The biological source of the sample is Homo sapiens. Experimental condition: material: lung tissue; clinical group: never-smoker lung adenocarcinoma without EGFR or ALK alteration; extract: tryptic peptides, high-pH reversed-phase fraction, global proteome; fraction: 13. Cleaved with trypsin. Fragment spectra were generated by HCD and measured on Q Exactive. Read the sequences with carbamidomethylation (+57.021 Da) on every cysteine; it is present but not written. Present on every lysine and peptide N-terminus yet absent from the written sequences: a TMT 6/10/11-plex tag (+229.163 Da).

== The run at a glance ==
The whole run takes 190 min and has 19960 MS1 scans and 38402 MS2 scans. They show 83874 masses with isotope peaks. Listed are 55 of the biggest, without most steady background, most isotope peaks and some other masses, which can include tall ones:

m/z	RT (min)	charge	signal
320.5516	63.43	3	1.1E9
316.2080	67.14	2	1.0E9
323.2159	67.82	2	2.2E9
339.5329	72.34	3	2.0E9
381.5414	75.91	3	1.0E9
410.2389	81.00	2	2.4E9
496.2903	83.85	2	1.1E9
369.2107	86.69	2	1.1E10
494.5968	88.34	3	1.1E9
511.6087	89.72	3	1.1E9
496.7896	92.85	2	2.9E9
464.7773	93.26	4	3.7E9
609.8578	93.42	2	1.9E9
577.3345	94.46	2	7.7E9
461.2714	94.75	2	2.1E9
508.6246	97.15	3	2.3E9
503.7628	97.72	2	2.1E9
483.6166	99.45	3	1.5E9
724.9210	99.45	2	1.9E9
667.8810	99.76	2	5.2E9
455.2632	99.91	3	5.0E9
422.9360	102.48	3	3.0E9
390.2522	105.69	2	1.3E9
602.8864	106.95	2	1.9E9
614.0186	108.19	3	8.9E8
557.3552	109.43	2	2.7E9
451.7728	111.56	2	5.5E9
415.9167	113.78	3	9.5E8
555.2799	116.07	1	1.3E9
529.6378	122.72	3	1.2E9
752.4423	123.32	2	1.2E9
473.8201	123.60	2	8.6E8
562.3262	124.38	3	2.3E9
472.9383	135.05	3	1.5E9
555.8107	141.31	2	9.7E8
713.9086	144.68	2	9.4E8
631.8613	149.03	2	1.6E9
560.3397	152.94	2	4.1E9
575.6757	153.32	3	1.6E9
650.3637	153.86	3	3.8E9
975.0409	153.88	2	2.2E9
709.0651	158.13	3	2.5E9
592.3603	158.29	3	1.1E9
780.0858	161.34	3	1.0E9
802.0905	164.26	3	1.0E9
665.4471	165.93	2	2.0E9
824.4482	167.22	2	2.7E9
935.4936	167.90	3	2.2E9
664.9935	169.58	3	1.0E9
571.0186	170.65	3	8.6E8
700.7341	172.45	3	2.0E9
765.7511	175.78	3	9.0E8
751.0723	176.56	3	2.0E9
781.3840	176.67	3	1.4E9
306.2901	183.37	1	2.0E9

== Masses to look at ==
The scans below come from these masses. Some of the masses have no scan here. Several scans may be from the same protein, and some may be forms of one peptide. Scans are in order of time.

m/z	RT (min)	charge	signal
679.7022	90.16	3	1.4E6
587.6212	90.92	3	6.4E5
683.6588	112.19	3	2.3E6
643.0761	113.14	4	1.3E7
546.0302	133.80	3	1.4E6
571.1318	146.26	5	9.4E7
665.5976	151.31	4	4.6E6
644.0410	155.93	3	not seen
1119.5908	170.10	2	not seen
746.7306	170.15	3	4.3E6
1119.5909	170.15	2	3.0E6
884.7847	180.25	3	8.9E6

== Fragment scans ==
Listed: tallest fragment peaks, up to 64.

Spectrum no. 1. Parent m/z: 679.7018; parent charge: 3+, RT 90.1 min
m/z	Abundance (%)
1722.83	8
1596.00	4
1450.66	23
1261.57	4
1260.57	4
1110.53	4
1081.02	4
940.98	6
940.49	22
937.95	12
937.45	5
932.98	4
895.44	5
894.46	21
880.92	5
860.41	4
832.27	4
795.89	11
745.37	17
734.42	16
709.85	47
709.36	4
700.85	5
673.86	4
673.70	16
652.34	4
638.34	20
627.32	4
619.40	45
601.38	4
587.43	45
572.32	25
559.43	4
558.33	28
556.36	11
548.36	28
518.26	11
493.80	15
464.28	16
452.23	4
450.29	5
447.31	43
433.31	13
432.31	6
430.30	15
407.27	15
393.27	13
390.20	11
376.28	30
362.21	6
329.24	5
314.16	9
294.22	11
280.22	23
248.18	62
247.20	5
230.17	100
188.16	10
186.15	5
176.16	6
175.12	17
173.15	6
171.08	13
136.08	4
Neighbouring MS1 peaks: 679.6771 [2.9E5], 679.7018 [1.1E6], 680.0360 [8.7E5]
Candidate peptides: {"KPENSECDATAK": 0.99}
Source protein: Sortilin (SORT1, Q99523)
Peak identities:
cleaved tag 230.17
b8(2+) 709.85
y4 619.40
b1 587.43
y2 447.31
y1 376.28
y3 548.36
b6(2+) 572.32
y11 1450.66
y6 894.46
b9(2+) 745.37
parent-H2O(3+) 673.70
b4(2+) 464.28
y5 734.42
b3(2+) 407.27
b1(2+) 294.22
b10(2+) 795.89
b8-H2O(2+) 700.85
y8 1110.53
b7(2+) 652.34
a1 559.43
y4-H2O 601.38

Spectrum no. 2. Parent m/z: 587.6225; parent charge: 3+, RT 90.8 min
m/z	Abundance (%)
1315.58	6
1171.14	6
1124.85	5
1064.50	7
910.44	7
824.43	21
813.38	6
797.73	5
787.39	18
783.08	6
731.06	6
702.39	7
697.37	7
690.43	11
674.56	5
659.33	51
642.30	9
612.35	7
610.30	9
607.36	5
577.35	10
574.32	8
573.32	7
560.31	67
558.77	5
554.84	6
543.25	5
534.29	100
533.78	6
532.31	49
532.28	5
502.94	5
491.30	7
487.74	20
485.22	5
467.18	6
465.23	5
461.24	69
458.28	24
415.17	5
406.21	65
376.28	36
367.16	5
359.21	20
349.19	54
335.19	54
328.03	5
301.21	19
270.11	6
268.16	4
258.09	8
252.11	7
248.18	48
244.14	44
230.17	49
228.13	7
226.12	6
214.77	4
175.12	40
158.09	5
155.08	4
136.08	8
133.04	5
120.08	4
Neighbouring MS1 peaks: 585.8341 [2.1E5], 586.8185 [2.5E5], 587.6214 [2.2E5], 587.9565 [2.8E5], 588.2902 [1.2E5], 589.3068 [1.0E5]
Candidate peptides: {"ACVHNYQPCVQR": 0.99}
Source protein: Endoplasmic reticulum aminopeptidase 1 (ERAP1, Q9NZ08)
Peak identities:
b2 461.24
b3 560.31
b5(2+) 406.21
b4(2+) 349.19
y5 659.33
a3 532.31
cleaved tag 230.17
y1 175.12
b6(2+) 487.74
b1 301.21
y6 787.39
y5-NH3 642.30
int(PC) 258.09
immonium Y 136.08
y8 1064.50
int(VQ) 228.13
b4 697.37
int(HN) 252.11
int(QP) 226.12
int(QPCV) 485.22
int(HNY) 415.17
y1-NH3 158.09
b7-NH3(2+) 543.25
immonium C(cam) 133.04

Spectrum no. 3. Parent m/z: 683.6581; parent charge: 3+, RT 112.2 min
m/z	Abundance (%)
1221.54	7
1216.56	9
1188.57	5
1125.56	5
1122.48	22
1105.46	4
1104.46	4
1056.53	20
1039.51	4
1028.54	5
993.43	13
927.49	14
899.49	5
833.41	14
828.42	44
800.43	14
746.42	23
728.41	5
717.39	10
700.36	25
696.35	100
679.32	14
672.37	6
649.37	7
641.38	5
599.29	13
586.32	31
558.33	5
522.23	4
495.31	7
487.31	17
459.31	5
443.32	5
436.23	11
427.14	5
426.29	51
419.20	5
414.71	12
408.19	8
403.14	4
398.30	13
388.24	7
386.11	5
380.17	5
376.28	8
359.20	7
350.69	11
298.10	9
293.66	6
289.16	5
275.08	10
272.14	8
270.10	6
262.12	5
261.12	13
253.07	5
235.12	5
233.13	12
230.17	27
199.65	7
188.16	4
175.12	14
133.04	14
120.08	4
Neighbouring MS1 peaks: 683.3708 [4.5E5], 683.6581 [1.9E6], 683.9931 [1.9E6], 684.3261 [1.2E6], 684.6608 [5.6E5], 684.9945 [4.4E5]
Candidate peptides: {"PVCNQVECHPYFNR": 0.99}
Source protein: Aldo-keto reductase family 1 member C3 (AKR1C3, P42330)
Peak identities:
y5 696.35
b2 426.29
b5 828.42
b3 586.32
cleaved tag 230.17
b4 700.36
y8 1122.48
b7 1056.53
y6 833.41
b6 927.49
a5 800.43
y1 175.12
y5-NH3 679.32
immonium C(cam) 133.04
y4 599.29
a2 398.30
y7 993.43
int(PY) 261.12
int(PY-CO) 233.13
y3 436.23
int(CN) 275.08
int(CH) 298.10
b8 1216.56
y2-NH3 272.14
int(PYF) 408.19
y9 1221.54
int(CH-CO) 270.10
a4 672.37
a8 1188.57
a6 899.49
y2 289.16
int(HP) 235.12
int(ECH) 427.14
a7 1028.54
a3 558.33
int(FN) 262.12
y3-NH3 419.20
int(PYFN) 522.23
immonium F 120.08
y8-NH3 1105.46
b7-NH3 1039.51
y8-H2O 1104.46
int(CNQ) 403.14

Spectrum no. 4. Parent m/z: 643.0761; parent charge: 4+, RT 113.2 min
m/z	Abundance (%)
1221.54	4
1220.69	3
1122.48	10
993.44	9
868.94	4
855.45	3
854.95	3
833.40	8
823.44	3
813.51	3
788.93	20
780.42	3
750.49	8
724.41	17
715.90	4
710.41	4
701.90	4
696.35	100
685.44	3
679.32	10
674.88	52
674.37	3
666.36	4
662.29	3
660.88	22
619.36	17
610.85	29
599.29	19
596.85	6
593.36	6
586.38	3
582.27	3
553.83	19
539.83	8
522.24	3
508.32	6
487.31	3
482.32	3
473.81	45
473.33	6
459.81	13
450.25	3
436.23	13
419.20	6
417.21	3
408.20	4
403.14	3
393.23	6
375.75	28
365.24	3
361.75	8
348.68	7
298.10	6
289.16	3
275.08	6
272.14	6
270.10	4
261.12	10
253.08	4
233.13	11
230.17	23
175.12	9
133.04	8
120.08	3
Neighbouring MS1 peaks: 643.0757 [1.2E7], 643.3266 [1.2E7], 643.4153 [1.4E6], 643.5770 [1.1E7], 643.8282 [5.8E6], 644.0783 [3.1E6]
Against scan 3, this peptide measures about 520.32 Da heavier. Shared peaks include scan 3's y2, y3, y4, y5, y6, y7, y8 and y9. Moved by the same mass: that scan's b4 to 1220.69 (b6 here).
Candidate peptides: {"YKPVCNQVECHPYFNR": 0.99}
Source protein: Aldo-keto reductase family 1 member C3 (AKR1C3, P42330)
Peak identities:
y5 696.35
b7(2+) 674.88
b4(2+) 473.81
b6(2+) 610.85
b2(2+) 375.75
cleaved tag 230.17
b9(2+) 788.93
y4 599.29
b5(2+) 553.83
b8(2+) 724.41
y3 436.23
int(PY-CO) 233.13
int(PY) 261.12
y8 1122.48
y5-NH3 679.32
y7 993.44
y1 175.12
immonium C(cam) 133.04
y6 833.40
b2 750.49
y5(2+) 348.68
b1 393.23
y3-NH3 419.20
y2-NH3 272.14
int(CH) 298.10
int(CN) 275.08
int(CH-CO) 270.10
y9 1221.54
b7-NH3(2+) 666.36
b10(2+) 868.94
b8-NH3(2+) 715.90
y2 289.16
b9-NH3(2+) 780.42
a1 365.24
y4-NH3 582.27
b6 1220.69
y6(2+) 417.21
int(CNQ) 403.14
int(PYFN) 522.24
immonium F 120.08

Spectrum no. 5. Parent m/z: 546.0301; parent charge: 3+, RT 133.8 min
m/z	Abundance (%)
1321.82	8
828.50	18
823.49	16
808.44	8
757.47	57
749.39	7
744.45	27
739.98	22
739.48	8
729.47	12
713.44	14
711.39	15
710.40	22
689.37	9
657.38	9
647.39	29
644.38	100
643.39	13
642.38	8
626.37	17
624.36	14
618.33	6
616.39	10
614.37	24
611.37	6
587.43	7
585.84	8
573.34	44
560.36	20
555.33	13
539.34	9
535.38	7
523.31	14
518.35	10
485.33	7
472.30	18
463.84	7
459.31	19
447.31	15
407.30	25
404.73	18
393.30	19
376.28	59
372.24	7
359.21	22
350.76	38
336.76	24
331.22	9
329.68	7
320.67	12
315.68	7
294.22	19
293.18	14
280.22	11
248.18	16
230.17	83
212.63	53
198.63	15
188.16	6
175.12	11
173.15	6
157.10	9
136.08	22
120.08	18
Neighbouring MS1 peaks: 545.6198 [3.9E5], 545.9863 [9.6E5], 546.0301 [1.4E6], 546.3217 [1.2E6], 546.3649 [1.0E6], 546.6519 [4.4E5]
Candidate peptides: {"KLILGNYK": 0.99}
Source protein: Long-chain-fatty-acid--CoA ligase 4 (ACSL4, O60488)
Peak identities:
cleaved tag 230.17
y1 376.28
b2(2+) 350.76
b3(2+) 407.30
y4 710.40
immonium Y 136.08
b1(2+) 294.22
y5 823.49
y2 539.34
b1 587.43
b4(2+) 463.84
Probable second peptide in the scan: EITALAPSTM[+15.9949]K (3+, m/z 545.99): b2 472.30, y2 523.31, b3 573.34, y3 624.36, b4 644.38, y4 711.39, b5 757.47, y5 808.44, b6 828.50

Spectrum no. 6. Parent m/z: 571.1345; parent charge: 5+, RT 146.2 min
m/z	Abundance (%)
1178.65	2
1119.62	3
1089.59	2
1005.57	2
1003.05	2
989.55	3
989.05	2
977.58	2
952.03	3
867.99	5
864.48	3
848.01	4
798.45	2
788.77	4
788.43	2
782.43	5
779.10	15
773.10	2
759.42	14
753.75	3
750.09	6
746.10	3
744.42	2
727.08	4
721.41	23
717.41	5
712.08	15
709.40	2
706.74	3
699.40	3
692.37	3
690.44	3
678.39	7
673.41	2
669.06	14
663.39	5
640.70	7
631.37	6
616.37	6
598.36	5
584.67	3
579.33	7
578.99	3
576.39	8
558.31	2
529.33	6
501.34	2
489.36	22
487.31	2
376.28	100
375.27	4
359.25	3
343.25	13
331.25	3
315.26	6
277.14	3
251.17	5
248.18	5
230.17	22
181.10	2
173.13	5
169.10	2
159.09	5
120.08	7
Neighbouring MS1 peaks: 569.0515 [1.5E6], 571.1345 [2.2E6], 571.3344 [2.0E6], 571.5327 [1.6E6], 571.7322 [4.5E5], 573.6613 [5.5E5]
Candidate peptides: {"LWSTFHRPELVRPALENSLK": 0.99}
Source protein: Aldo-keto reductase family 1 member C3 (AKR1C3, P42330)
Peak identities:
y1 376.28
b16(3+) 721.41
cleaved tag 230.17
y2 489.36
b17(3+) 759.42
b1 343.25
y3 576.39
immonium F 120.08
b7(2+) 579.33
b14(3+) 640.70
b15(3+) 678.39
b2 529.33
b3 616.37
a1 315.26
y15(3+) 663.39
b3-H2O 598.36
immonium W 159.09
b4 717.41
b12-NH3(2+) 867.99
y13(2+) 848.01
b18(3+) 13C 788.77
b5 864.48
b14-NH3(2+) 952.03
b12(3+) 584.67
b4-H2O 699.40
y4 690.44
y17(3+) 746.10
b9(2+) 692.37
y1-NH3 359.25
y4-NH3 673.41
int(PA) 169.10
b18(3+) 788.43
b11(2+) 798.45
a2 501.34

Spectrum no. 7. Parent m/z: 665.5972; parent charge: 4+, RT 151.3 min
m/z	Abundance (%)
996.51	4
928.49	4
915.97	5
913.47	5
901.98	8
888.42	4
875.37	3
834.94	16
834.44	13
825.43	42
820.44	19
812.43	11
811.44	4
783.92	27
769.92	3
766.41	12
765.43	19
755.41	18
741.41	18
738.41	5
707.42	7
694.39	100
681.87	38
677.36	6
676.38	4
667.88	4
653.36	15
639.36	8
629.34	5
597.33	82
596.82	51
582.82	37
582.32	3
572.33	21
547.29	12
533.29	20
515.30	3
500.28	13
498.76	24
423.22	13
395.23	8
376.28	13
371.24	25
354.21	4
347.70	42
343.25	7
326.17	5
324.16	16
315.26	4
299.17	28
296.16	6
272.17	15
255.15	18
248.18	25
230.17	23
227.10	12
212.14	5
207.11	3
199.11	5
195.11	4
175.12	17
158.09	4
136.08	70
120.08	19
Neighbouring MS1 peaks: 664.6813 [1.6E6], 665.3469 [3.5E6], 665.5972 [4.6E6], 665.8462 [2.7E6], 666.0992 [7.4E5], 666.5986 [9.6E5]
Candidate peptides: {"LNDGHFM[+15.9949]PVLGFGTYAPPEVPR": 0.99}
Source protein: Aldo-keto reductase family 1 member C3 (AKR1C3, P42330) (or a close relative)
Peak identities:
y6 694.39
y5 597.33
immonium Y 136.08
y6(2+) 347.70
y5(2+) 299.17
y3 371.24
cleaved tag 230.17
b3 572.33
immonium F 120.08
y7 765.43
y2-NH3 255.15
y1 175.12
int(PPE) 324.16
y2 272.17
y4 500.28
int(PPEV) 423.22
int(PE) 227.10
b5 766.41
b1 343.25
y6-NH3 677.36
int(PE-CO) 199.11
b6 913.47
int(PEV) 326.17
b4 629.34
a5 738.41
int(PP) 195.11
y3-NH3 354.21
a1 315.26
b7-CH4SO 996.51
y1-NH3 158.09
y6-H2O 676.38
y8 928.49

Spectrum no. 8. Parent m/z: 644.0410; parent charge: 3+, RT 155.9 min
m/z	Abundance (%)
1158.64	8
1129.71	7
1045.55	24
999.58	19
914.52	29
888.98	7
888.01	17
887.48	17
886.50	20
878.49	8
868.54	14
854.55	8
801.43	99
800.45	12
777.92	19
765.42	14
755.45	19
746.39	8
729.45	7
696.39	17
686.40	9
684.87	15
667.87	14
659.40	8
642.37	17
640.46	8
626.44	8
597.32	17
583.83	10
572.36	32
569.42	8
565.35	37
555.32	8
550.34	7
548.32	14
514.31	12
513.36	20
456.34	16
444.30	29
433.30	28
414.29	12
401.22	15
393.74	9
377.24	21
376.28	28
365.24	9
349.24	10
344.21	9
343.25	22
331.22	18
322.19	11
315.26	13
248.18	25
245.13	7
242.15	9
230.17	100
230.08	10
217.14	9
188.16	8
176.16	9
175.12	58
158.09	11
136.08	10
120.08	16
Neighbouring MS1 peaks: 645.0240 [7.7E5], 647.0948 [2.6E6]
Candidate peptides: {"TIQNDIMLLQLSRR": 0.99}
Source protein: Cathepsin G (CTSG, P08311)
Peak identities:
cleaved tag 230.17
b5 801.43
y1 175.12
y9(2+) 565.35
b3 572.36
b6 914.52
b2 444.30
b7 1045.55
y6-NH3 755.45
y8-NH3 999.58
b1 331.22
y5-NH3 642.37
y3-NH3 401.22
y7-NH3 868.54
y13(2+) 800.45
y4-NH3 514.31
y1-NH3 158.09
int(ND) 230.08
int(IQ) 242.15
int(IM-CO) 217.14
b4 686.40
y5 659.40
b8 1158.64
int(IM) 245.13

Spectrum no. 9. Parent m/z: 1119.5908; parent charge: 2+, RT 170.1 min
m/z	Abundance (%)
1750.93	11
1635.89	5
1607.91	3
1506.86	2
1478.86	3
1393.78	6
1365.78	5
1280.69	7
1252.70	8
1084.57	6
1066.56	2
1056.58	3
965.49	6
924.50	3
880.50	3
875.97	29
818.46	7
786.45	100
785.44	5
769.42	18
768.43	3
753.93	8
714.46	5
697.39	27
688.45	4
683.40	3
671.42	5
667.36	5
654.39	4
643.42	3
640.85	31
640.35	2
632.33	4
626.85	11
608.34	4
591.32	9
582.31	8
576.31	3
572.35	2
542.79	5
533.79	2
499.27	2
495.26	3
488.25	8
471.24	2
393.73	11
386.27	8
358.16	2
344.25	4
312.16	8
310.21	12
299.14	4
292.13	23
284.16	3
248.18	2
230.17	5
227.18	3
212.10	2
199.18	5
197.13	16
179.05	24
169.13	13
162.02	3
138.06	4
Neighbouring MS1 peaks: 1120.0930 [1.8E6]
Candidate peptides: {"RWVDPNSPVLLEDPVLC": 0.99}
Source protein: Aldo-keto reductase family 1 member C3 (AKR1C3, P42330)
Peak identities:
b4 786.45
b9(2+) 640.85
b13(2+) 875.97
b10(2+) 697.39
y1 179.05
y2 292.13
b4-NH3 769.42
int(PV) 197.13
int(PV-CO) 169.13
int(PVL) 310.21
b13 1750.93
b8(2+) 591.32
b11(2+) 753.93
b1 386.27
int(VDP) 312.16
b8-H2O(2+) 582.31
a9 1252.70
y4 488.25
b9 1280.69
b12(2+) 818.46
b10 1393.78
b7 1084.57
cleaved tag 230.17
int(PVLLED) 667.36
b3 671.42
b12 1635.89
int(LL-CO) 199.18
a10 1365.78
b9-NH3(2+) 632.33
int(PNSPVL) 608.34
int(PNS) 299.14
b3-NH3 654.39
a7 1056.58
a11 1478.86
b4-H2O 768.43
int(PNSPV) 495.26
a12 1607.91
int(SPV) 284.16
a3 643.42
int(LL) 227.18
b14(2+) 924.50
b2 572.35
int(PN) 212.10
b7-H2O 1066.56
int(LED) 358.16
b11 1506.86
int(LLED) 471.24

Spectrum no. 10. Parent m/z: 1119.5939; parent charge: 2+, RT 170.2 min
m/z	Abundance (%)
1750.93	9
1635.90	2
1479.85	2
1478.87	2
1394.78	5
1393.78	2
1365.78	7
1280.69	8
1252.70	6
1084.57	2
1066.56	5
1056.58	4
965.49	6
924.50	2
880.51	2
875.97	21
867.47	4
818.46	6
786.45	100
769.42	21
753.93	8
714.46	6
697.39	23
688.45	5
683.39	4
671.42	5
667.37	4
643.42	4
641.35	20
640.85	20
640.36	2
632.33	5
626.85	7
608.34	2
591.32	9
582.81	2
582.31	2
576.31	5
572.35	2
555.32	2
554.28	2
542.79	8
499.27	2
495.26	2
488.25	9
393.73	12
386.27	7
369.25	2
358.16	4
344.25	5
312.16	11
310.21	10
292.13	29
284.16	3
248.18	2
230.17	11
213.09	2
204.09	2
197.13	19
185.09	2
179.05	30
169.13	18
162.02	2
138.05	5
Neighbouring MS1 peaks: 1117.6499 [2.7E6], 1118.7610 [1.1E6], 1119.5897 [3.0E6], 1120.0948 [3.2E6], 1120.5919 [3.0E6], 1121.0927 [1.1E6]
The same precursor as scan 9 and at about the same time. The peaks in common include scan 9's b12, b12(2+), b13, b13(2+), b14(2+), y1, y2 and y4.
Candidate peptides: {"RWVDPNSPVLLEDPVLC": 0.99}
Source protein: Aldo-keto reductase family 1 member C3 (AKR1C3, P42330)
Peak identities:
b4 786.45
y1 179.05
y2 292.13
b10(2+) 697.39
b4-NH3 769.42
b13(2+) 875.97
b9(2+) 13C 641.35
b9(2+) 640.85
int(PV) 197.13
int(PV-CO) 169.13
int(VDP) 312.16
cleaved tag 230.17
int(PVL) 310.21
b8(2+) 591.32
b13 1750.93
y4 488.25
b9 1280.69
b11(2+) 753.93
b1 386.27
a10 1365.78
a9 1252.70
b12(2+) 818.46
b3 671.42
b7-H2O 1066.56
a7 1056.58
int(PVLLED) 667.37
a3 643.42
int(LED) 358.16
int(SPV) 284.16
b8-H2O(2+) 13C 582.81
int(PNSPVL) 608.34
b8-H2O(2+) 582.31
b7 1084.57
b2-NH3 555.32
b10 1393.78
b2 572.35
int(PNSPV) 495.26
int(DP) 213.09
b12 1635.90
int(SP) 185.09
b14(2+) 924.50

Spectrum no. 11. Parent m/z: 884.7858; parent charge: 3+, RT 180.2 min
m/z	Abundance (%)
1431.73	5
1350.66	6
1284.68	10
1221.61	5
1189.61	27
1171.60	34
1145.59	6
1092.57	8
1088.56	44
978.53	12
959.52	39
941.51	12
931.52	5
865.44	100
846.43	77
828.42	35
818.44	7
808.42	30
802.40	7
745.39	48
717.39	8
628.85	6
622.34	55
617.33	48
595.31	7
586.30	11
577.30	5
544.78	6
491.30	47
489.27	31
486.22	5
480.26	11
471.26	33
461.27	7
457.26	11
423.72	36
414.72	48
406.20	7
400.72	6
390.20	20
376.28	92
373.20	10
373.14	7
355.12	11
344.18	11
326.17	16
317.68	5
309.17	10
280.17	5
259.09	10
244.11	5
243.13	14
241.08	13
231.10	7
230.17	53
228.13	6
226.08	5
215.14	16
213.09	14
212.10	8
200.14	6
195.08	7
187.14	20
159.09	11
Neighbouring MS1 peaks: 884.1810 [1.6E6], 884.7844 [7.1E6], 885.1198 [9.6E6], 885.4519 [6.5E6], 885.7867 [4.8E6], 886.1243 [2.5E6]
Candidate peptides: {"CVQQTIETIEENIGWMDK": 0.99}
Source protein: Endoplasmic reticulum aminopeptidase 1 (ERAP1, Q9NZ08)
Peak identities:
y5 865.44
y1 376.28
b5 846.43
y3 622.34
cleaved tag 230.17
b4 745.39
b3 617.33
y2 491.30
b7 1088.56
b6 959.52
b5-H2O 828.42
b8-H2O 1171.60
b2-H2O 471.26
b2 489.27
y4 808.42
b8 1189.61
b1 390.20
int(TI-CO) 187.14
int(TI) 215.14
int(TIE-H2O) 326.17
int(ET-H2O) 213.09
int(IE) 243.13
int(EE-H2O) 241.08
b6-H2O 941.51
y6 978.53
int(TIE) 344.18
int(EEN-H2O) 355.12
immonium W 159.09
int(EE) 259.09
b9-H2O 1284.68
a4 717.39
y7 1092.57
a2 461.27
a5 818.44
int(ET) 231.10
int(EEN) 373.14
y9 1350.66
int(VQ-CO) 200.14
int(VQ) 228.13
b10 1431.73
int(GW) 244.11
y8 1221.61
a6 931.52
int(IEEN) 486.22

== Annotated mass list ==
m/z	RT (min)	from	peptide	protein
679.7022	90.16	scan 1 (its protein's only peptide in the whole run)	KPENSECDATAK	SORT1 (rests on one peptide)
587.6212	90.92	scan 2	ACVHNYQPCVQR	ERAP1
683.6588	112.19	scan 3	PVCNQVECHPYFNR	AKR1C3
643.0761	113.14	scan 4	YKPVCNQVECHPYFNR	AKR1C3
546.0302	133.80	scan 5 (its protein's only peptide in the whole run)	KLILGNYK	ACSL4 (rests on one peptide)
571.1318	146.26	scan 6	LWSTFHRPELVRPALENSLK	AKR1C3
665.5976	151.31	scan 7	LNDGHFM[+15.9949]PVLGFGTYAPPEVPR	AKR1C3 (or a close relative)
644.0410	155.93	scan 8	TIQNDIMLLQLSRR	CTSG
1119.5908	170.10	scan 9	RWVDPNSPVLLEDPVLC	AKR1C3
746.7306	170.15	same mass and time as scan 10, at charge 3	RWVDPNSPVLLEDPVLC	AKR1C3
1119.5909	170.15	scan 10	RWVDPNSPVLLEDPVLC	AKR1C3
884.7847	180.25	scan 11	CVQQTIETIEENIGWMDK	ERAP1

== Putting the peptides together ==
- Scans 2 and 11: 2 peptides of Endoplasmic reticulum aminopeptidase 1 (ERAP1, Q9NZ08). These scans cover residues 735-746 and 907-924 of its 941 residues.
- Scans 3, 4, 6, 7, 9 and 10: 5 peptides of Aldo-keto reductase family 1 member C3 (AKR1C3, P42330). These scans cover residues 10-31, 85-104, 184-199 and 226-242 of its 323 residues. 1 of the peptides could also come from a close relative.